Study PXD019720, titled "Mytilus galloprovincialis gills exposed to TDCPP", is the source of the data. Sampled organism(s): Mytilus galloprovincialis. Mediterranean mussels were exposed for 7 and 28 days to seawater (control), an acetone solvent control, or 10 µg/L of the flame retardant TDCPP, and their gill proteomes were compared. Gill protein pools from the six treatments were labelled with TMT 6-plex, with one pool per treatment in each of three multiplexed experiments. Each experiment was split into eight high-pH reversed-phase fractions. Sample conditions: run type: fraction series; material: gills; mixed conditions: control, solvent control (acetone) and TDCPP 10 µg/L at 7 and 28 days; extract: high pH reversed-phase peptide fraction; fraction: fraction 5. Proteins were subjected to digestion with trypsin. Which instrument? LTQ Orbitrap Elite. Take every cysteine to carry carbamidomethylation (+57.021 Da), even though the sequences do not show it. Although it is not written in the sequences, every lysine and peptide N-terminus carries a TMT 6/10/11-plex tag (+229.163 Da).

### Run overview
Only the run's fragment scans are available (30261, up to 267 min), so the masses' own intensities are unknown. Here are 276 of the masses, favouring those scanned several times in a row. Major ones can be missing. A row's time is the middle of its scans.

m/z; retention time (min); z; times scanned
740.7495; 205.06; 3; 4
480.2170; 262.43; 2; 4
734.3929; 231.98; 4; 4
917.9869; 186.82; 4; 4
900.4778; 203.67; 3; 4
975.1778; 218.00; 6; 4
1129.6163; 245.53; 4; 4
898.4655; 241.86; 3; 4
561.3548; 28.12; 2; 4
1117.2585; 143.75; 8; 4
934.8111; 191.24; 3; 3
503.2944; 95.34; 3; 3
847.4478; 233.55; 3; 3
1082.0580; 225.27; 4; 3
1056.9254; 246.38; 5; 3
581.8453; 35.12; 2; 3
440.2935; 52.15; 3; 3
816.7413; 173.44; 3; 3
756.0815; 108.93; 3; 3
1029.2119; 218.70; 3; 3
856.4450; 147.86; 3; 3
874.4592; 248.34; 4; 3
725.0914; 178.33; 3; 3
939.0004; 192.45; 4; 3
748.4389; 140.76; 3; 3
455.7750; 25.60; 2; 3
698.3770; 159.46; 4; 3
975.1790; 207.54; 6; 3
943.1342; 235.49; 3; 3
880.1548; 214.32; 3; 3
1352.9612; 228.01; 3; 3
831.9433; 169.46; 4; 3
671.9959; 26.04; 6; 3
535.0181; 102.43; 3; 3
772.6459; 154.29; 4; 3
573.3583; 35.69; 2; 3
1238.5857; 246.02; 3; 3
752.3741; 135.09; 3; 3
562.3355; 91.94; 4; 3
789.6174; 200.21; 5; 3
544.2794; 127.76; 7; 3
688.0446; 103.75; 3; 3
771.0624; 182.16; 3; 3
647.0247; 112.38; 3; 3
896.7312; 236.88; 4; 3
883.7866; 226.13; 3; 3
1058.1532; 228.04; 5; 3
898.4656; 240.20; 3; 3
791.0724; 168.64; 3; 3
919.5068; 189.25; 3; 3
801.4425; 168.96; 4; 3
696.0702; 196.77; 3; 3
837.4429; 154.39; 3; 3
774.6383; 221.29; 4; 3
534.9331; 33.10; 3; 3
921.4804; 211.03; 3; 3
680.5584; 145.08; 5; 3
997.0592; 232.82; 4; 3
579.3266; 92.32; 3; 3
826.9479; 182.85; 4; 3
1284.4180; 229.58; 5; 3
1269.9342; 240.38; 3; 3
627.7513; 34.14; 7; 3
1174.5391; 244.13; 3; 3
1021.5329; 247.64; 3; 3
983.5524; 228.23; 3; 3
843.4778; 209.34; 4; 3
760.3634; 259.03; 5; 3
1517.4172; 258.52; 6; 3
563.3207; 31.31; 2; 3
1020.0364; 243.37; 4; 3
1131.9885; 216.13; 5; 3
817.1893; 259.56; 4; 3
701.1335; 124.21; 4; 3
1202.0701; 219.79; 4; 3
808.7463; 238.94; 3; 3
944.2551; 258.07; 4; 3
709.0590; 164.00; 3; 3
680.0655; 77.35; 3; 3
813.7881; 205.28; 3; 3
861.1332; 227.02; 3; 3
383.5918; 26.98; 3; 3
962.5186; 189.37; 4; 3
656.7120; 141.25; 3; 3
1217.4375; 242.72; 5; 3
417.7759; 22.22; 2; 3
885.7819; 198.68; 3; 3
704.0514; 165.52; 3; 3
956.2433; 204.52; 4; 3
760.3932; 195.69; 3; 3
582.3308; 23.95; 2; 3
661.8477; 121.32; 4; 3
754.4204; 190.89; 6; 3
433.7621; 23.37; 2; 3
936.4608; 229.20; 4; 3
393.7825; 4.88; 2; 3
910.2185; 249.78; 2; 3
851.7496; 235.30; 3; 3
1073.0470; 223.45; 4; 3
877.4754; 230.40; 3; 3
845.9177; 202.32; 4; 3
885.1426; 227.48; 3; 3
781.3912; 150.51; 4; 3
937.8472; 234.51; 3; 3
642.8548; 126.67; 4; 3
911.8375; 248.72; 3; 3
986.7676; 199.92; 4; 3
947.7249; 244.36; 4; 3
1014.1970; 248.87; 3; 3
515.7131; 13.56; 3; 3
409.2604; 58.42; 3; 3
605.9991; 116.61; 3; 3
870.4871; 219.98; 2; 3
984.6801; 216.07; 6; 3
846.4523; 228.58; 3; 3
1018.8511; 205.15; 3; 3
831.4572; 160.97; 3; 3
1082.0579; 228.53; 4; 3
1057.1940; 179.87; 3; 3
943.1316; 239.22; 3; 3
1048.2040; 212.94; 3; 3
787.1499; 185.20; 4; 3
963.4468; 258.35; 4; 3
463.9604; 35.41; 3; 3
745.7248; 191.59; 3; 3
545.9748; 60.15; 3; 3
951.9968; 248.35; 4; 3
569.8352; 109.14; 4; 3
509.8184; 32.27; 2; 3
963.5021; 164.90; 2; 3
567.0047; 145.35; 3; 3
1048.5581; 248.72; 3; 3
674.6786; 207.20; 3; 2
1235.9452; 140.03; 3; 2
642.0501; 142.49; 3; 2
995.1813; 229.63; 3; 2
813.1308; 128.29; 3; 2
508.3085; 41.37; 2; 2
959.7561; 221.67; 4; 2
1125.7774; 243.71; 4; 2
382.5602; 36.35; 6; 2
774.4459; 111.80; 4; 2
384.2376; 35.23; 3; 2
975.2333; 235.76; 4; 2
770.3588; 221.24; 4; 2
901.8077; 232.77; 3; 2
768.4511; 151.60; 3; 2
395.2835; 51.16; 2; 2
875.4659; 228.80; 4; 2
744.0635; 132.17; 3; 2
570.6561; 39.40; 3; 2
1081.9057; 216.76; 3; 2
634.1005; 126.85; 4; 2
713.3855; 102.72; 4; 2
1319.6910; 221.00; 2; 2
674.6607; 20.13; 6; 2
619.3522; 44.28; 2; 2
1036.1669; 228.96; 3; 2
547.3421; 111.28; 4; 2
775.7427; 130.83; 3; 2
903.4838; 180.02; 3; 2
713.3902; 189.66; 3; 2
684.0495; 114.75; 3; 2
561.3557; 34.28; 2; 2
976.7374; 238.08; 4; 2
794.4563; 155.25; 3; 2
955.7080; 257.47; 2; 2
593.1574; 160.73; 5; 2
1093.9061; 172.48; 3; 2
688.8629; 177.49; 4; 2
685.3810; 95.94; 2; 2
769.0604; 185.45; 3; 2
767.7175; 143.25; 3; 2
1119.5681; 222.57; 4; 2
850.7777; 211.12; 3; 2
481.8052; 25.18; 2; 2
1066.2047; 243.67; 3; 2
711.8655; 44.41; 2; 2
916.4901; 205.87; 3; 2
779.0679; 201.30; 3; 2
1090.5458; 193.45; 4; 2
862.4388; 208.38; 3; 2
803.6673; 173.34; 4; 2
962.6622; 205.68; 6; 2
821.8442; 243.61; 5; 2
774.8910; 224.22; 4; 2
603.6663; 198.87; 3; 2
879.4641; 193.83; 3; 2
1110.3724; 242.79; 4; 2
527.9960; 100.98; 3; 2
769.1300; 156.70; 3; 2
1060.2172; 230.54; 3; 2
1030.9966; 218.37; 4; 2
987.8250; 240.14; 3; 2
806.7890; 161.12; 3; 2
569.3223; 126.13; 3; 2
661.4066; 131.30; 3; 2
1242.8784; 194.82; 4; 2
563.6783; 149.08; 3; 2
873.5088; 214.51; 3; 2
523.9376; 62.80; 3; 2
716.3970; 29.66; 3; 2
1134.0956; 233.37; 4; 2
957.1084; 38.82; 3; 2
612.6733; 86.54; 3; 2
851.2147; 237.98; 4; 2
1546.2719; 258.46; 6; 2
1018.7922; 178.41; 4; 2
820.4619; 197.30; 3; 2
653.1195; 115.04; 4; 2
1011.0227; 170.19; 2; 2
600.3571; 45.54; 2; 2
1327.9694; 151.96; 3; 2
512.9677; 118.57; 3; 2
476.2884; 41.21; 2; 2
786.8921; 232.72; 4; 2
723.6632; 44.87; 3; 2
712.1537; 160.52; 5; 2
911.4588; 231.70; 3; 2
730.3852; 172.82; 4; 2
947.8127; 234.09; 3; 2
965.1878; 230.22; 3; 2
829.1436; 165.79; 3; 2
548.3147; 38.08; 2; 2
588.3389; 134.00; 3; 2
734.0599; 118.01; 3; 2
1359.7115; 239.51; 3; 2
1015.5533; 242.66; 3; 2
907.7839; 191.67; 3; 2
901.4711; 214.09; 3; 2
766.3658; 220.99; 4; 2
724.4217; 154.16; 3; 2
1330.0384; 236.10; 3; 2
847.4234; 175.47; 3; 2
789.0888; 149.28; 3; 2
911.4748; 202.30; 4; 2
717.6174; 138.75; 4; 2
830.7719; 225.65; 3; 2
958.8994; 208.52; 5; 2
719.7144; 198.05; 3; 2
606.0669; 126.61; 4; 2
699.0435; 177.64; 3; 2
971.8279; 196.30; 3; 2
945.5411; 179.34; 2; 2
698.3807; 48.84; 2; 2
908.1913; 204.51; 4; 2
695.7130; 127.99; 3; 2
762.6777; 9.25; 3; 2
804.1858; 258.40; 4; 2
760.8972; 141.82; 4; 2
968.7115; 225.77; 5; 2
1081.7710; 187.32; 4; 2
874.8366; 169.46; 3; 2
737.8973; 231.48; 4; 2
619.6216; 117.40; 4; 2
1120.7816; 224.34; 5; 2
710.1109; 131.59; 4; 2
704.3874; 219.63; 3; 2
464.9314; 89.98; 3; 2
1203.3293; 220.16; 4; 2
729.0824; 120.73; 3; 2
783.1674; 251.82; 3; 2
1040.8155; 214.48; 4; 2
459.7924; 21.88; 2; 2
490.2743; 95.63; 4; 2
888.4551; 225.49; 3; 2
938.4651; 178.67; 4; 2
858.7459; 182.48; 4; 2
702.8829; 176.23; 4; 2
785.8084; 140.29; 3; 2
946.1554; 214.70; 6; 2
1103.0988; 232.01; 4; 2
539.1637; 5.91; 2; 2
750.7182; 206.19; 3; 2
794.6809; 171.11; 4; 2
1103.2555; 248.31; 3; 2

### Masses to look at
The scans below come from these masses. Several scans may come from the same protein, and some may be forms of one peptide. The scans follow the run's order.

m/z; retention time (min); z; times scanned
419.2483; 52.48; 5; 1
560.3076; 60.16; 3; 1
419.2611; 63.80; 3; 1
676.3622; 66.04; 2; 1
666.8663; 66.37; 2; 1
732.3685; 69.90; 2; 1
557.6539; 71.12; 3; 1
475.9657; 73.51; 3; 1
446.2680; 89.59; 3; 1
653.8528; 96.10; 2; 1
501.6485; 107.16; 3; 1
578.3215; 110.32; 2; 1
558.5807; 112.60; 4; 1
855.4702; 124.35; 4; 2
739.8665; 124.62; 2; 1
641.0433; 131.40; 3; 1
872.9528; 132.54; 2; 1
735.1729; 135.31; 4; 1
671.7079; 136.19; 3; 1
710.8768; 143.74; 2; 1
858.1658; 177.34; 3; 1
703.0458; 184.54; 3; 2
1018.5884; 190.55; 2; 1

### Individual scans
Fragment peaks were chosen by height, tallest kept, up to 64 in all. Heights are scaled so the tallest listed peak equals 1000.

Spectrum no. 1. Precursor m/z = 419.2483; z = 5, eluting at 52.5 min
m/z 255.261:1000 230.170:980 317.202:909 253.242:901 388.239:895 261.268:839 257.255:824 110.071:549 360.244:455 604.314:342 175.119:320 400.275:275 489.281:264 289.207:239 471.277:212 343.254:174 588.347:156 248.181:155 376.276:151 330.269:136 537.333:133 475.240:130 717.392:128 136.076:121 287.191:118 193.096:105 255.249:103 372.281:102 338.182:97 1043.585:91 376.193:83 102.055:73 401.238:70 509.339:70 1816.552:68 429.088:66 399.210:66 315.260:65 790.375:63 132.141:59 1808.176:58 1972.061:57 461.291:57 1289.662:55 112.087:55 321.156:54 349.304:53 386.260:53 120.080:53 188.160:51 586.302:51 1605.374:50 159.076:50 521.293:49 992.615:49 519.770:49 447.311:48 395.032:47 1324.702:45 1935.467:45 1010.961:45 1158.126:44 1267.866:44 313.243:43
Peak identities: 110.071 = H immonium, 112.087 = R-NH3 immonium, 136.076 = Y immonium, 175.119 = y1, 230.170 = tag ion, 289.207 = a1, 317.202 = b1, 321.156 = y2-NH3, 338.182 = y2, 360.244 = a2, 388.239 = b2, 461.291 = a3, 471.277 = b3-H2O, 475.240 = y3, 489.281 = b3, 586.302 = b4-H2O, 604.314 = b4, 790.375 = b6
Ranked matches:
#1 SATDADIKKHYR, 99%
From: DnaJ homolog subfamily B member 13 (MGAL_10B056970, A0A8B6DBX9)

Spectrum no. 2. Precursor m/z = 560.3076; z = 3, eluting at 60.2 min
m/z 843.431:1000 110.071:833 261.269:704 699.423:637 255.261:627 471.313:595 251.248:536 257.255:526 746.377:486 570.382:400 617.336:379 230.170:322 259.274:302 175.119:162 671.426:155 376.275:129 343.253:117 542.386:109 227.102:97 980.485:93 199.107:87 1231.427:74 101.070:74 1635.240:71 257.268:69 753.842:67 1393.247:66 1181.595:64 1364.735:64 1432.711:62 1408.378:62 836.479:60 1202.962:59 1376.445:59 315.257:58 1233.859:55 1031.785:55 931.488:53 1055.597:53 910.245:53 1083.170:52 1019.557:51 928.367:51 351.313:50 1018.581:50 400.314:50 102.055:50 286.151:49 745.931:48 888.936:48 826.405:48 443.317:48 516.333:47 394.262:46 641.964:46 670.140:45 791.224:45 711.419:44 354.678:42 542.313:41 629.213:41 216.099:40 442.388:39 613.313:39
Peak identities: 101.070 = Q immonium, 102.055 = E immonium, 110.071 = H immonium, 175.119 = y1, 199.107 = internal PE-CO, 216.099 = internal SQ, 227.102 = internal PE, 230.170 = tag ion, 286.151 = y2-NH3, 315.257 = a1, 343.253 = b1, 443.317 = a2, 471.313 = b2, 542.386 = a3, 570.382 = b3, 617.336 = y5, 671.426 = a4, 699.423 = b4, 746.377 = y6, 826.405 = y7-NH3, 836.479 = b5, 843.431 = y7, 980.485 = y8
Ranked matches:
#1 LQVEHPESQVQR, 99%
From: CSN12-like protein (MGAL_10B048124, A0A8B6HBD8)

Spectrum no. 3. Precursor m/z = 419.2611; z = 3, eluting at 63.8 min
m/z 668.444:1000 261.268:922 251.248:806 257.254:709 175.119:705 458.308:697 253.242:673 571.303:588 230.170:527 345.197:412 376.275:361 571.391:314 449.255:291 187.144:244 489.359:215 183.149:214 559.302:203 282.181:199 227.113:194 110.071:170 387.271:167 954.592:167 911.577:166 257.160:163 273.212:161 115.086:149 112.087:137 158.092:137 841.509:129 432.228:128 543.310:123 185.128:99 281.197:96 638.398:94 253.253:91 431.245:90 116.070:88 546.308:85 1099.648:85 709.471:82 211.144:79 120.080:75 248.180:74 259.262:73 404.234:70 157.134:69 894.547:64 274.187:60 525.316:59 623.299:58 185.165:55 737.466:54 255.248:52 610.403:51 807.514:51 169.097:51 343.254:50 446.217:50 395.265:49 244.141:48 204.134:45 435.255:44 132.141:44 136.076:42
Peak identities: 112.087 = R-NH3 immonium, 158.092 = y1-NH3, 175.119 = y1, 230.170 = tag ion, 257.160 = y2-NH3, 274.187 = y2, 282.181 = internal PIA, 345.197 = b1, 387.271 = y3, 395.265 = internal PIAL, 404.234 = a2, 432.228 = b2, 435.255 = b6(2+), 458.308 = y4, 571.303 = b3-NH3, 571.391 = y5, 668.444 = y6, 807.514 = y7-NH3, 894.547 = y8-NH3, 911.577 = y8
Ranked matches:
#1 DSRPIALVR, 99%
From: Nesprin-1 (MGAL_10B088968, A0A8B6F2T3)

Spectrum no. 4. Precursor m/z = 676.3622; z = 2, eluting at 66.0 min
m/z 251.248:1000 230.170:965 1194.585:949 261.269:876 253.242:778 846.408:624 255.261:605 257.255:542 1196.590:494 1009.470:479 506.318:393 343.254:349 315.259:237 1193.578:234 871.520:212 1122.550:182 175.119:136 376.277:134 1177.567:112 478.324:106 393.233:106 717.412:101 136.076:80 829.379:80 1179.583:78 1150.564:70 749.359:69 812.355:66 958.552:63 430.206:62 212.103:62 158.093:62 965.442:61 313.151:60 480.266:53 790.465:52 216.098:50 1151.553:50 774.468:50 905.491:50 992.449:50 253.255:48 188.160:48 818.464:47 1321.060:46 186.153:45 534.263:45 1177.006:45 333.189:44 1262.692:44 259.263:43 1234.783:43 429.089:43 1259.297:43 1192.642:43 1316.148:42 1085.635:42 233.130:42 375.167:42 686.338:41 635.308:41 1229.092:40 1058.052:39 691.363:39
Peak identities: 136.076 = Y immonium, 158.093 = y1-NH3, 175.119 = y1, 230.170 = tag ion, 313.151 = internal PNT, 315.259 = a1, 333.189 = y3, 343.254 = b1, 375.167 = internal YPN, 430.206 = y4-NH3, 478.324 = a2, 506.318 = b2, 534.263 = y5, 635.308 = y6, 717.412 = b4, 749.359 = y7, 790.465 = a5, 818.464 = b5, 829.379 = y8-NH3, 846.408 = y8, 905.491 = b6, 992.449 = y9-NH3, 1009.470 = y9
Ranked matches:
#1 LYPNTSNTGR, 99%
From: Nesprin-1 (MGAL_10B088968, A0A8B6F2T3)

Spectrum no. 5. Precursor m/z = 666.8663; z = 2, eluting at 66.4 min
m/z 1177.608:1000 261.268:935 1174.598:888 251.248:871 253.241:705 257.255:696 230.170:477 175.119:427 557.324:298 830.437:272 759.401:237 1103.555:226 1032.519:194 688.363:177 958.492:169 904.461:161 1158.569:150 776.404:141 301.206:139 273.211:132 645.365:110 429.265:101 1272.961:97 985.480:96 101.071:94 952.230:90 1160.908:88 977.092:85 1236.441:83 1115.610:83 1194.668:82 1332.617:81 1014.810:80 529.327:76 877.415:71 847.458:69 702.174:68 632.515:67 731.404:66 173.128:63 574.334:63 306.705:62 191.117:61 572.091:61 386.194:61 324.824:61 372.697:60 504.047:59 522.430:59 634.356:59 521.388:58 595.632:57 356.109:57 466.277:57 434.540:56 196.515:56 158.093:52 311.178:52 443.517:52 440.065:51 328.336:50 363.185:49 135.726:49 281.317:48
Peak identities: 101.071 = Q immonium, 158.093 = y1-NH3, 175.119 = y1, 230.170 = tag ion, 273.211 = a1, 301.206 = b1, 429.265 = b2, 529.327 = a3, 557.324 = b3, 574.334 = y5, 645.365 = y6, 688.363 = b4, 731.404 = a5, 759.401 = b5, 776.404 = y7, 830.437 = b6, 904.461 = y8, 958.492 = b7, 1032.519 = y9
Ranked matches:
#1 AQQMAAQSLR, 99%
From: Uncharacterized protein (MGAL_10B074874, A0A8B6BQS4)

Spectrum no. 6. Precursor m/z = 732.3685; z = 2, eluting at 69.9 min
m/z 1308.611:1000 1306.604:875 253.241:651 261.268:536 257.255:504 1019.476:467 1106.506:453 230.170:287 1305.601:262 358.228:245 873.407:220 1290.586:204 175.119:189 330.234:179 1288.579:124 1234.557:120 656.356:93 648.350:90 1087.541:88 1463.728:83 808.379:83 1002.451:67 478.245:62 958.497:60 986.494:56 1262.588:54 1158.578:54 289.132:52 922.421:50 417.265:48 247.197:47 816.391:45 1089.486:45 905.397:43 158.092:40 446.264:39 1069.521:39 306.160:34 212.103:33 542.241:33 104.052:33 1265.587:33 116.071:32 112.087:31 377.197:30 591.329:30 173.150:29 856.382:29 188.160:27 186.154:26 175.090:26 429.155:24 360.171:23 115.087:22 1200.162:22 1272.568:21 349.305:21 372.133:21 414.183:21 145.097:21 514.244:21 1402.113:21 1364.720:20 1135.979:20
Peak identities: 104.052 = M immonium, 112.087 = R-NH3 immonium, 158.092 = y1-NH3, 175.119 = y1, 230.170 = tag ion, 289.132 = y2-NH3, 306.160 = y2, 330.234 = a1, 358.228 = b1, 360.171 = y3-NH3, 372.133 = internal PNC, 377.197 = y3, 417.265 = a2, 429.155 = internal PNCG, 478.245 = y4, 542.241 = internal PNCGL, 591.329 = y5, 648.350 = y6, 656.356 = b4, 808.379 = y7, 816.391 = b5, 856.382 = b6-NH3, 873.407 = b6, 905.397 = y8-NH3, 922.421 = y8, 958.497 = a7, 986.494 = b7, 1002.451 = y9-NH3, 1019.476 = y9, 1069.521 = b8-H2O, 1087.541 = b8, 1089.486 = y10-NH3, 1106.506 = y10, 1158.578 = b9, 1463.728 = prec
Ranked matches:
#1 QSPNCGLTAMR, 99%
From: Uncharacterized protein (MGAL_10B030133, A0A8B6GHG6)

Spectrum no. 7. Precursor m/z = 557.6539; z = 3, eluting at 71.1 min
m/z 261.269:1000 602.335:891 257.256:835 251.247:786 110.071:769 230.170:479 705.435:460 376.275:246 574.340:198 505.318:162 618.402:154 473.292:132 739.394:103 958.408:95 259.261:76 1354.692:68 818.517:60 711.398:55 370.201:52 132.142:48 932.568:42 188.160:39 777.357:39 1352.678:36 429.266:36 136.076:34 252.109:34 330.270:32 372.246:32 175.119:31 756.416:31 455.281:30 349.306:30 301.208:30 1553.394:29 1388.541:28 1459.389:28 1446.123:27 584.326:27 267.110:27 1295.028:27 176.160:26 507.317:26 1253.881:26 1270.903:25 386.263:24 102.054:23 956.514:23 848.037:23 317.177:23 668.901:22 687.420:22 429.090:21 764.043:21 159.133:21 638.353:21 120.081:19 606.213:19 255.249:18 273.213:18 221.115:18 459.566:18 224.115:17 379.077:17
Peak identities: no ion series assigned
Ranked matches: unknown

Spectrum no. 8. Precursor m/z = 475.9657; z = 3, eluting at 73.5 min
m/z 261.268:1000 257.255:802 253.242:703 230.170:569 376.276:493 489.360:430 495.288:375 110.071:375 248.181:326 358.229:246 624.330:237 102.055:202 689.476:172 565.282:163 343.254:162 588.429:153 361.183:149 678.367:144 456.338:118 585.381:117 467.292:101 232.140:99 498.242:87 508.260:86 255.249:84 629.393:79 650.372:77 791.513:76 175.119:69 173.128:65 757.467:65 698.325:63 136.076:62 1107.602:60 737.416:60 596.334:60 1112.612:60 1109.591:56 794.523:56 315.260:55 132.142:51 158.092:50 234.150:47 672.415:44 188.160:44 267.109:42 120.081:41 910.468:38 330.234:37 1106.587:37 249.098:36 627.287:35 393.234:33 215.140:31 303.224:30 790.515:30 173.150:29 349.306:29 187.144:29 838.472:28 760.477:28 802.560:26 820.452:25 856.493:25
Peak identities: 102.055 = E immonium, 110.071 = H immonium, 230.170 = tag ion, 330.234 = a1, 358.229 = b1, 376.276 = y1, 467.292 = a2, 489.360 = y2, 495.288 = b2, 588.429 = y3, 596.334 = a3, 624.330 = b3, 689.476 = y4, 737.416 = b4, 802.560 = y5, 820.452 = b5-H2O
Ranked matches:
#1 QHELTVIK, 99%
From: Dynein regulatory complex protein 9 (MGAL_10B002165, A0A8B6BYY8)

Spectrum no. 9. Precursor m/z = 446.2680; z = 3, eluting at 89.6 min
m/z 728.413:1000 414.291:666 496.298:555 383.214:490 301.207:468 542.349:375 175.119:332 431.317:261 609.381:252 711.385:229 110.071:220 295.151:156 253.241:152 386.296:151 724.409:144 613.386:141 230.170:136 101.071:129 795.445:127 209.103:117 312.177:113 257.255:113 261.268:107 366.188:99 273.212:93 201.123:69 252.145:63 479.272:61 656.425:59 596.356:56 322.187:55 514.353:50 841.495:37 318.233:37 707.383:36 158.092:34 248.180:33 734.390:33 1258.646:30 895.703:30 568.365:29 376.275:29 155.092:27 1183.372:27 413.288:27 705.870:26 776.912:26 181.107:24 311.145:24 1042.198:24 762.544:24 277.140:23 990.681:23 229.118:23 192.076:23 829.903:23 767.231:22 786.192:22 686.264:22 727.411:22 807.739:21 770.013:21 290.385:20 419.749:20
Peak identities: 101.071 = Q immonium, 110.071 = H immonium, 158.092 = y1-NH3, 175.119 = y1, 181.107 = internal AH-CO, 201.123 = internal DI-CO, 209.103 = internal AH, 229.118 = internal DI, 230.170 = tag ion, 273.212 = a1, 295.151 = y2-NH3, 301.207 = b1, 312.177 = y2, 322.187 = internal LAH, 366.188 = y3-NH3, 383.214 = y3, 386.296 = a2, 414.291 = b2, 479.272 = y4-NH3, 496.298 = y4, 514.353 = a3, 542.349 = b3, 596.356 = b4-NH3, 609.381 = y5, 613.386 = b4, 707.383 = y6-NH3, 711.385 = b5-NH3, 724.409 = y6, 728.413 = b5, 795.445 = y7, 841.495 = b6
Ranked matches:
#1 AIQADILAHR, 99%
From: Nesprin-1 (MGAL_10B088968, A0A8B6F2T3)

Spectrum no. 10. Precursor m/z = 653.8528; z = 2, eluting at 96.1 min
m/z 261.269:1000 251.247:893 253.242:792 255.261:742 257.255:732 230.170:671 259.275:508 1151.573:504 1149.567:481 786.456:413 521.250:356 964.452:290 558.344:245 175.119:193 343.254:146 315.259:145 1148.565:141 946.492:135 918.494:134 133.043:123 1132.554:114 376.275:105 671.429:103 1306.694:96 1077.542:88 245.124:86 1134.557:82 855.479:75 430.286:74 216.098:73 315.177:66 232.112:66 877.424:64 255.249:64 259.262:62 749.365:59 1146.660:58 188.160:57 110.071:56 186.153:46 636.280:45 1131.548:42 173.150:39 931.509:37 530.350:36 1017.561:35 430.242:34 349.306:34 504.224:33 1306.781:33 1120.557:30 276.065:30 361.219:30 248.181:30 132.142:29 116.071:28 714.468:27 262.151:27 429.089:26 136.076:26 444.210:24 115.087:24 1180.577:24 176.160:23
Peak identities: 133.043 = C(cam) immonium, 175.119 = y1, 230.170 = tag ion, 245.124 = y2-NH3, 262.151 = y2, 315.259 = a1, 343.254 = b1, 361.219 = y3, 430.286 = b2, 444.210 = internal SQLD, 504.224 = y4-NH3, 521.250 = y4, 530.350 = a3, 558.344 = b3, 636.280 = y5, 671.429 = b4, 749.365 = y6, 786.456 = b5, 877.424 = y7, 918.494 = a6, 946.492 = b6, 964.452 = y8, 1306.694 = prec
Ranked matches:
#1 LSQLDCVSR, 99%
From: Adenylate kinase (MGAL_10B092028, A0A8B6H7L7)

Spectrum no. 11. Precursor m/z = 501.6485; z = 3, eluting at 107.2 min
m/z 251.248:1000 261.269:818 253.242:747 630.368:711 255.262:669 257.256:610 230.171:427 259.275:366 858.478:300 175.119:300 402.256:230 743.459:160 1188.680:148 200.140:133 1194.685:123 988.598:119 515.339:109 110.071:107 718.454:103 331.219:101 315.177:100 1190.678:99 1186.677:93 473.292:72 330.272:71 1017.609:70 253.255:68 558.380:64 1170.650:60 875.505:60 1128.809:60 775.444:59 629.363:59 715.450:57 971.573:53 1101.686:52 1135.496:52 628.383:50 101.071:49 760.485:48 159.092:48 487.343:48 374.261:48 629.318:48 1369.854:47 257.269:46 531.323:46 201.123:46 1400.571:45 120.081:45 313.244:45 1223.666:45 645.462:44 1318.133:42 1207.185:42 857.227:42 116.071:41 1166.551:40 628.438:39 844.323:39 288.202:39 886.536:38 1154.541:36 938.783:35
Peak identities: 175.119 = y1, 230.171 = tag ion, 288.202 = y2, 331.219 = b1, 374.261 = a2, 402.256 = b2, 487.343 = a3, 515.339 = b3, 628.438 = y3-NH3, 630.368 = b4, 645.462 = y3, 760.485 = y4, 858.478 = b6, 971.573 = y6-NH3, 988.598 = y6, 1101.686 = y7
Ranked matches:
#1 TALDIDKLR, 99%
From: Dynein heavy chain, axonemal (MGAL_10B089675, A0A8B6FDU3)

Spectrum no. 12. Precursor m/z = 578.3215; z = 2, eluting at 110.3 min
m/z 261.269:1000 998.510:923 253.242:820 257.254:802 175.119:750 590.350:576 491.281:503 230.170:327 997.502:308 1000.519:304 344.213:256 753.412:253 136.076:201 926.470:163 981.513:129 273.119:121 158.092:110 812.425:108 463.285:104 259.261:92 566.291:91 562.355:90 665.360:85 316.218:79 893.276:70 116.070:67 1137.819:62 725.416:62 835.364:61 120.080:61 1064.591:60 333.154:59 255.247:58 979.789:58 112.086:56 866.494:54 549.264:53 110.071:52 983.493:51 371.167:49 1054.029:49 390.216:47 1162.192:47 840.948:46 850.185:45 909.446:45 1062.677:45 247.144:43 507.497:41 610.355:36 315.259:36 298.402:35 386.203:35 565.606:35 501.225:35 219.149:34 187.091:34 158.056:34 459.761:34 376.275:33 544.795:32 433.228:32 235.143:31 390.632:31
Peak identities: 112.086 = R-NH3 immonium, 120.080 = F immonium, 136.076 = Y immonium, 158.092 = y1-NH3, 175.119 = y1, 230.170 = tag ion, 273.119 = y2-NH3, 316.218 = a1, 344.213 = b1, 386.203 = y3-NH3, 463.285 = a2, 491.281 = b2, 549.264 = y4-NH3, 562.355 = a3, 566.291 = y4, 590.350 = b3, 665.360 = y5, 725.416 = a4, 753.412 = b4, 812.425 = y6, 866.494 = b5, 981.513 = b6
Ranked matches:
#1 NFVYLDR, 99%
From: Uncharacterized protein (MGAL_10B030133, A0A8B6GHG6)

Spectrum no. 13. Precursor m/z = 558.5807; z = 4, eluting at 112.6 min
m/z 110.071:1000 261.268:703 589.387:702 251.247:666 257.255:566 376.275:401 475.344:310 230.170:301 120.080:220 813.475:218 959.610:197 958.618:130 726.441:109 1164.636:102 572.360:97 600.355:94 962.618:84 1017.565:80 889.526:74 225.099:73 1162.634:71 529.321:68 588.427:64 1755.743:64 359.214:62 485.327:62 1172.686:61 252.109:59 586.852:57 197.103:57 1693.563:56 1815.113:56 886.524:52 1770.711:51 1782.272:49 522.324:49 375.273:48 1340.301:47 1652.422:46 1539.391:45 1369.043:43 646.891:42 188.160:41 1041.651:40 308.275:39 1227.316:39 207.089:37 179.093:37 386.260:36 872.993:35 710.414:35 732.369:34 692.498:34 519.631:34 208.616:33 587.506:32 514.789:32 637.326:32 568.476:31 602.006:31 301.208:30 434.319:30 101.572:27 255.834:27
Peak identities: 110.071 = H immonium, 120.080 = F immonium, 197.103 = internal SH-CO, 207.089 = internal SH-H2O, 225.099 = internal SH, 230.170 = tag ion, 252.109 = internal HN, 359.214 = b1, 376.275 = y1, 475.344 = y2, 522.324 = b5(2+), 572.360 = y3-NH3, 586.852 = b6(2+), 589.387 = y3, 726.441 = y4, 813.475 = y5, 1172.686 = b6
Ranked matches:
#1 ELKVDEFVSHNVK, 99%
From: S-(hydroxymethyl)glutathione dehydrogenase (MGAL_10B056466, A0A8B6GYI0)

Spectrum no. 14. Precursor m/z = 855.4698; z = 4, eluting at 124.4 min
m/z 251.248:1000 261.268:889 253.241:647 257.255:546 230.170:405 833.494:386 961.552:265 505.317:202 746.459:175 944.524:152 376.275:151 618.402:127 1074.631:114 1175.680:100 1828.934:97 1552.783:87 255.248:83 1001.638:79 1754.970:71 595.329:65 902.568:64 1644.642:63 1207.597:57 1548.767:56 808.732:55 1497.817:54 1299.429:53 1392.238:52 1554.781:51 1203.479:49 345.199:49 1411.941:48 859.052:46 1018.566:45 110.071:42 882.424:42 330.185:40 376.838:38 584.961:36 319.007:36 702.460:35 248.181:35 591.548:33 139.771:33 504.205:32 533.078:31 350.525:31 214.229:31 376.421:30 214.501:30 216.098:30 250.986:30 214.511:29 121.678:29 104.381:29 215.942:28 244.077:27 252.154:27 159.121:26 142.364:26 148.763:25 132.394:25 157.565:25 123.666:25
Peak identities: 230.170 = tag ion, 345.199 = b1, 376.275 = y1, 505.317 = y2, 618.402 = y3, 702.460 = b2, 746.459 = y4, 833.494 = y5, 902.568 = b4, 944.524 = y6-NH3, 961.552 = y6, 1001.638 = b5, 1074.631 = y7, 1175.680 = y8, 1392.238 = b19-H2O(2+)
Ranked matches:
#1 DKLSVCSDTSGDKYTIQSQLEK, 99%
From: Nesprin-1 (MGAL_10B088968, A0A8B6F2T3)

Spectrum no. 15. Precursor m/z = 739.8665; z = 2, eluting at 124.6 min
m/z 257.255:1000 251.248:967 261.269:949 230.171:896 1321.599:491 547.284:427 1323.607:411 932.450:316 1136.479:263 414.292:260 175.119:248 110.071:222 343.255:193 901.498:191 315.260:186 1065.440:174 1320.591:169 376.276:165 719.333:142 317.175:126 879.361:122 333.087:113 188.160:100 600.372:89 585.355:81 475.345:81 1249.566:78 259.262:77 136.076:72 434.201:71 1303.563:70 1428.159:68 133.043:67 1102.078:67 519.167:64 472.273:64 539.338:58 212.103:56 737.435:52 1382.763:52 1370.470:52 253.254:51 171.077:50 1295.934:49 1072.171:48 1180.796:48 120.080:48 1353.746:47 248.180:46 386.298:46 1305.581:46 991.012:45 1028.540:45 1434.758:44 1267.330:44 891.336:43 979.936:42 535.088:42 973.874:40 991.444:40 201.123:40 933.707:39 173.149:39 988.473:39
Peak identities: 133.043 = C(cam) immonium, 175.119 = y1, 230.171 = tag ion, 315.260 = a1, 333.087 = internal CGD, 343.255 = b1, 386.298 = a2, 414.292 = b2, 434.201 = y4, 519.167 = internal WCGD, 547.284 = y5, 600.372 = b3, 719.333 = y7, 879.361 = y8, 932.450 = b6, 1065.440 = y9, 1136.479 = y10
Ranked matches:
#1 LAWCGDISGDR, 99%
From: Nesprin-1 (MGAL_10B088968, A0A8B6F2T3)

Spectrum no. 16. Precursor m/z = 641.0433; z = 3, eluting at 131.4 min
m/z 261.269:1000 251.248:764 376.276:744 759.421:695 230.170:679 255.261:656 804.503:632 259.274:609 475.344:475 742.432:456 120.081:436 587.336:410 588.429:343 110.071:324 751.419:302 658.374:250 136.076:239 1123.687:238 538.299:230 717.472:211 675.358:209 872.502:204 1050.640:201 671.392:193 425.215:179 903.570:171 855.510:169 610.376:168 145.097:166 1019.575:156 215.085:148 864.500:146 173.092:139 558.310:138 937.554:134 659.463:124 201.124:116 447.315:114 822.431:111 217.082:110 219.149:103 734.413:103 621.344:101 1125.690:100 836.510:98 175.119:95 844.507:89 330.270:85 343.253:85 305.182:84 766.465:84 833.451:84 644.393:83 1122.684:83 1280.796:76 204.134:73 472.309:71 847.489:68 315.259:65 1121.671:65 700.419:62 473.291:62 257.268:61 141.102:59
Peak identities: 136.076 = Y immonium, 230.170 = tag ion, 376.276 = y1, 447.315 = y2, 558.310 = b3, 610.376 = y3, 671.392 = b4, 742.432 = b5, 766.465 = y5, 855.510 = b6
Ranked matches:
#1 EQALALQTAGVYAK, 99%
From: Adenylate kinase (MGAL_10B092028, A0A8B6H7L7)

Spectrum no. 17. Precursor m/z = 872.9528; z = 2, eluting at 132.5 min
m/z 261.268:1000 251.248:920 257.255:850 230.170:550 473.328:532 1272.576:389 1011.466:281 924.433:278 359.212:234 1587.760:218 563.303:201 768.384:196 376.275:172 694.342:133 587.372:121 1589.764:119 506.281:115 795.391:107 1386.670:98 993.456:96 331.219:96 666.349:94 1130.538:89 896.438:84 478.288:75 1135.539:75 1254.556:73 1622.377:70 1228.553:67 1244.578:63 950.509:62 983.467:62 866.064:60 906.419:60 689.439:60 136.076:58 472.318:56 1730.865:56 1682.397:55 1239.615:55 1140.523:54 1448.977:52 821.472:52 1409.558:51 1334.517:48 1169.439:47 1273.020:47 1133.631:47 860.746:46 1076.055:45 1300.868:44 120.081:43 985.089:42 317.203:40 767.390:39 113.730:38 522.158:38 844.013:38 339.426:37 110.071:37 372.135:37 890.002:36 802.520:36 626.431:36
Peak identities: 120.081 = F immonium, 230.170 = tag ion, 331.219 = a1, 359.212 = b1, 376.275 = y1, 473.328 = y2, 478.288 = a2, 506.281 = b2, 563.303 = b3, 587.372 = y3, 666.349 = a4, 694.342 = b4, 767.390 = a5, 795.391 = b5, 821.472 = y5, 896.438 = a6, 906.419 = b6-H2O, 924.433 = b6, 950.509 = y6, 983.467 = a7, 993.456 = b7-H2O, 1011.466 = b7, 1140.523 = b8-H2O, 1239.615 = y9, 1244.578 = a9, 1254.556 = b9-H2O, 1272.576 = b9
Ranked matches:
#1 EFGMTESFNPK, 99%
From: S-(hydroxymethyl)glutathione dehydrogenase (MGAL_10B056466, A0A8B6GYI0)

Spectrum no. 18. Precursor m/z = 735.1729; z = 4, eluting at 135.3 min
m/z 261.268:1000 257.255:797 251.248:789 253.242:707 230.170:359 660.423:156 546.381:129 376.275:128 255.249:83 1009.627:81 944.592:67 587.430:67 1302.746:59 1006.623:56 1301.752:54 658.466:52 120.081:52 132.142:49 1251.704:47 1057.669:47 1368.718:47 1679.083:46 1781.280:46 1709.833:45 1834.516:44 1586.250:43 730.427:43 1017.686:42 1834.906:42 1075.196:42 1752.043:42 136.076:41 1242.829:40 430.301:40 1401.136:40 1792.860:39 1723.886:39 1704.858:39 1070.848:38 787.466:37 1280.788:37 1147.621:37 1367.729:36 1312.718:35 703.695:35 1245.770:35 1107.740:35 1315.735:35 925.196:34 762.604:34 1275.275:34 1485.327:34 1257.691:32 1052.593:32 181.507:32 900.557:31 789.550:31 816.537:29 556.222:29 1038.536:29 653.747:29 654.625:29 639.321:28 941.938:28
Peak identities: 120.081 = F immonium, 230.170 = tag ion, 376.275 = y1, 546.381 = y3, 587.430 = b1, 658.466 = b2, 660.423 = y4, 816.537 = b4, 944.592 = b5, 1017.686 = y5, 1057.669 = b6, 1301.752 = b8, 1302.746 = b8 iso1
Ranked matches:
#1 KAGTQIEDIDEDFKNGLK, 90%
From: Calponin-homology (CH) domain-containing protein (MGAL_10B042695, A0A8B6EA34)

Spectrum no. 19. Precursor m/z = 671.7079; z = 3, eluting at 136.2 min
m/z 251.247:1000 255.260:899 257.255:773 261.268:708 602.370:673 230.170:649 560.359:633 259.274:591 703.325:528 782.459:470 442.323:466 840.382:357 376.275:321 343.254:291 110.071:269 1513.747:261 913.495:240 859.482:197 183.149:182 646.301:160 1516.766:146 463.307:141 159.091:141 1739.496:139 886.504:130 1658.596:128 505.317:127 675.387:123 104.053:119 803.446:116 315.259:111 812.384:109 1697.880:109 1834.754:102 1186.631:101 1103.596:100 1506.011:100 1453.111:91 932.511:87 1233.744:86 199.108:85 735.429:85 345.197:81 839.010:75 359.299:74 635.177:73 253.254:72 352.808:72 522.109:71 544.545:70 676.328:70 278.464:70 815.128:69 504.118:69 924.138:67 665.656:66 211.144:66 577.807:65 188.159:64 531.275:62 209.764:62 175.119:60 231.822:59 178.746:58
Peak identities: 104.053 = M immonium, 230.170 = tag ion, 315.259 = a1, 343.254 = b1, 376.275 = y1, 442.323 = b2, 463.307 = y2, 560.359 = y3, 675.387 = y4, 782.459 = b6, 803.446 = y5, 913.495 = b7
Ranked matches:
#1 IVPGEGMPLSQDPSK, 99%
From: DnaJ homolog subfamily B member 13 (MGAL_10B056970, A0A8B6DBX9)

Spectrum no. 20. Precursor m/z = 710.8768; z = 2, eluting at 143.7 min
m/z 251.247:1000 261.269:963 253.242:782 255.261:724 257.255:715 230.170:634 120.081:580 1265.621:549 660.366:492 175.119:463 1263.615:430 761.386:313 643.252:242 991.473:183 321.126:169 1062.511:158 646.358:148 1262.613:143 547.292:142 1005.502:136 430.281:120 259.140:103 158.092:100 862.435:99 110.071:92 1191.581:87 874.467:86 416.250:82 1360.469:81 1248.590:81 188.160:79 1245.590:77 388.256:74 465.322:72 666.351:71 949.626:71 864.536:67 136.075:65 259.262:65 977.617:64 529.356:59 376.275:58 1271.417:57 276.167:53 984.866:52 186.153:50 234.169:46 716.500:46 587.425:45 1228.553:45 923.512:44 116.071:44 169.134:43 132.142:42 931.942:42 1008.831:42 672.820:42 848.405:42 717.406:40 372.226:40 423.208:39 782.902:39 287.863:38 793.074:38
Peak identities: 158.092 = y1-NH3, 175.119 = y1, 230.170 = tag ion, 388.256 = a1, 416.250 = b1, 430.281 = y4, 547.292 = b2, 646.358 = b3, 660.366 = y6, 761.386 = b4, 862.435 = b5, 874.467 = y8, 991.473 = b6, 1005.502 = y9, 1062.511 = b7
Ranked matches:
#1 WMVDTEAALR, 99%
From: Nesprin-1 (MGAL_10B088968, A0A8B6F2T3)

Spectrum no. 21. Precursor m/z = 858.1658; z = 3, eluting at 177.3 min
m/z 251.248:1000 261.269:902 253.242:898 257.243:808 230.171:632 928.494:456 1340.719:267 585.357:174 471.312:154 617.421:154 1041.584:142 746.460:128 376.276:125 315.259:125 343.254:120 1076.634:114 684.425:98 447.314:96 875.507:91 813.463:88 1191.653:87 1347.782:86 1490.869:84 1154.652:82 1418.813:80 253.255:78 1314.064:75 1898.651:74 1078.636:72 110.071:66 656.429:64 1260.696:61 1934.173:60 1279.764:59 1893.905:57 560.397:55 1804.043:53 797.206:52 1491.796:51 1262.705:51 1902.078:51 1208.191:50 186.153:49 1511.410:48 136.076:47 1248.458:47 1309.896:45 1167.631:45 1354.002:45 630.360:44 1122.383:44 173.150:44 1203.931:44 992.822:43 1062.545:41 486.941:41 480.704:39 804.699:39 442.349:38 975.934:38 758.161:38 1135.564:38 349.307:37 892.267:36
Peak identities: 230.171 = tag ion, 315.259 = a1, 343.254 = b1, 376.276 = y1, 447.314 = y2, 471.312 = b2, 560.397 = y3, 585.357 = b3, 617.421 = y4, 656.429 = a4, 684.425 = b4, 746.460 = y5, 813.463 = b5, 875.507 = y6, 928.494 = b6, 1041.584 = b7, 1154.652 = b8, 1340.719 = b10, 1347.782 = y8, 1418.813 = y9
Ranked matches:
#1 LQNVEDILADKEEGLAK, 99%
From: Nesprin-1 (MGAL_10B088968, A0A8B6F2T3)

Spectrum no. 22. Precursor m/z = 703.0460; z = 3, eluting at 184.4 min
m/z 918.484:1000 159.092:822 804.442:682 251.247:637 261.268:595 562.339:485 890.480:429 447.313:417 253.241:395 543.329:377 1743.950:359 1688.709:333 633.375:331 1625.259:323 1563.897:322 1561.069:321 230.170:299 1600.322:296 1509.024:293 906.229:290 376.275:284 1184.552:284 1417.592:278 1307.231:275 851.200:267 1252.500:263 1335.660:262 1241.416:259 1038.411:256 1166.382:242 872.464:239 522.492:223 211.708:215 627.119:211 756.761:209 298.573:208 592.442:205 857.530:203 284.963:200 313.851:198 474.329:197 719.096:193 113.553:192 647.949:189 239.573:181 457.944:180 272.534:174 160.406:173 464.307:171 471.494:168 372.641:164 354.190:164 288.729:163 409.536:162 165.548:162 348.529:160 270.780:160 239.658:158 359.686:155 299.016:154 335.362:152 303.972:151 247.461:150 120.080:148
Peak identities: 120.080 = F immonium, 159.092 = W immonium, 230.170 = tag ion, 376.275 = y1, 447.313 = y2, 543.329 = b3, 562.339 = y3, 633.375 = y4, 804.442 = b5, 872.464 = y6-H2O, 890.480 = y6, 918.484 = b6
Ranked matches:
#1 LAEFNNWIEQADAK, 99%
From: Nesprin-1 (MGAL_10B088968, A0A8B6F2T3)

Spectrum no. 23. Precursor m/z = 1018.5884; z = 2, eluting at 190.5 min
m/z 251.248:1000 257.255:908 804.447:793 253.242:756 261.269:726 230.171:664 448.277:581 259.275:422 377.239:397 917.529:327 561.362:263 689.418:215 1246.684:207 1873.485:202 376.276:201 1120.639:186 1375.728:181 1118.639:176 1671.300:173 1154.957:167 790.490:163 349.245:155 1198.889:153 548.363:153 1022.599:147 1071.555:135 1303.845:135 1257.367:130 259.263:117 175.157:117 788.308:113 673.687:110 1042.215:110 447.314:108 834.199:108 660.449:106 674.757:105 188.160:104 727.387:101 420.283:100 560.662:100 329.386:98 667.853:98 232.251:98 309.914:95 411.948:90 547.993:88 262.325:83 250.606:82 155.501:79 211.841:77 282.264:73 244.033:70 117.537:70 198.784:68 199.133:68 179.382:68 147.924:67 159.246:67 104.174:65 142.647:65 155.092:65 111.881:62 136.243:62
Peak identities: 230.171 = tag ion, 349.245 = a1, 376.276 = y1, 377.239 = b1, 420.283 = a2, 447.314 = y2, 448.277 = b2, 548.363 = y3, 561.362 = b3, 689.418 = b4, 790.490 = y5, 804.447 = b5, 917.529 = b6, 1246.684 = b9, 1375.728 = b10
Ranked matches:
#1 FAIQDITVEELTAK, 99%
From: Calponin-homology (CH) domain-containing protein (MGAL_10B042695, A0A8B6EA34)

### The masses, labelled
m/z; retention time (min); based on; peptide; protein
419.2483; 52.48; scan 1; SATDADIKKHYR; DnaJ homolog subfamily B member 13 (A0A8B6DBX9)
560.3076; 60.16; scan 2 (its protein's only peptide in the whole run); LQVEHPESQVQR; CSN12-like protein (A0A8B6HBD8) (rests on one peptide)
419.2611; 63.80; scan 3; DSRPIALVR; Nesprin-1 (A0A8B6F2T3)
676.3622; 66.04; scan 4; LYPNTSNTGR; Nesprin-1 (A0A8B6F2T3)
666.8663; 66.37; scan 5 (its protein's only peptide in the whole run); AQQMAAQSLR; Uncharacterized protein (A0A8B6BQS4) (rests on one peptide)
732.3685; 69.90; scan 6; QSPNCGLTAMR; Uncharacterized protein (A0A8B6GHG6)
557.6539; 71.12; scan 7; unknown; -
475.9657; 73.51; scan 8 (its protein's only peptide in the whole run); QHELTVIK; Dynein regulatory complex protein 9 (A0A8B6BYY8) (rests on one peptide)
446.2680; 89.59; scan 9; AIQADILAHR; Nesprin-1 (A0A8B6F2T3)
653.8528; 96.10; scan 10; LSQLDCVSR; Adenylate kinase (A0A8B6H7L7)
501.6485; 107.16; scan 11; TALDIDKLR; Dynein heavy chain, axonemal (A0A8B6FDU3)
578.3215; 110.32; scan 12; NFVYLDR; Uncharacterized protein (A0A8B6GHG6)
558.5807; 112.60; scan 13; ELKVDEFVSHNVK; S-(hydroxymethyl)glutathione dehydrogenase (A0A8B6GYI0)
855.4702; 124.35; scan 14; DKLSVCSDTSGDKYTIQSQLEK; Nesprin-1 (A0A8B6F2T3)
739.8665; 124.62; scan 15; LAWCGDISGDR; Nesprin-1 (A0A8B6F2T3)
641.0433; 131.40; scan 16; EQALALQTAGVYAK; Adenylate kinase (A0A8B6H7L7)
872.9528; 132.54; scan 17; EFGMTESFNPK; S-(hydroxymethyl)glutathione dehydrogenase (A0A8B6GYI0)
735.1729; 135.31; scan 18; KAGTQIEDIDEDFKNGLK; Calponin-homology (CH) domain-containing protein (A0A8B6EA34)
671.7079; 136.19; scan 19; IVPGEGMPLSQDPSK; DnaJ homolog subfamily B member 13 (A0A8B6DBX9)
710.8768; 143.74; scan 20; WMVDTEAALR; Nesprin-1 (A0A8B6F2T3)
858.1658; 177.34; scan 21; LQNVEDILADKEEGLAK; Nesprin-1 (A0A8B6F2T3)
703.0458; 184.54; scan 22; LAEFNNWIEQADAK; Nesprin-1 (A0A8B6F2T3)
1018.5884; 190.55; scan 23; FAIQDITVEELTAK; Calponin-homology (CH) domain-containing protein (A0A8B6EA34)

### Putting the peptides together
- Scans 1 and 19: 2 peptides of DnaJ homolog subfamily B member 13 (MGAL_10B056970, A0A8B6DBX9). These scans cover residues 14-25 and 273-287 of its 317 residues.
- Scans 3, 4, 9, 14, 15, 20, 21 and 22: 8 peptides of Nesprin-1 (MGAL_10B088968, A0A8B6F2T3). These scans cover residues 86-96, 318-334, 345-354, 1139-1152, 1254-1263, 2194-2215, 2756-2765 and 2780-2788 of its 3531 residues.
- Scans 6 and 12: 2 peptides of Uncharacterized protein (MGAL_10B030133, A0A8B6GHG6). These scans cover residues 76-86 and 195-201 of its 237 residues.
- Scans 10 and 16: 2 peptides of Adenylate kinase (MGAL_10B092028, A0A8B6H7L7). These scans cover residues 146-159 and 340-348 of its 479 residues.
- Scans 13 and 17: 2 peptides of S-(hydroxymethyl)glutathione dehydrogenase (MGAL_10B056466, A0A8B6GYI0). These scans cover residues 242-252 and 348-360 of its 384 residues.
- Scans 18 and 23: 2 peptides of Calponin-homology (CH) domain-containing protein (MGAL_10B042695, A0A8B6EA34). These scans cover residues 44-61 and 131-144 of its 202 residues.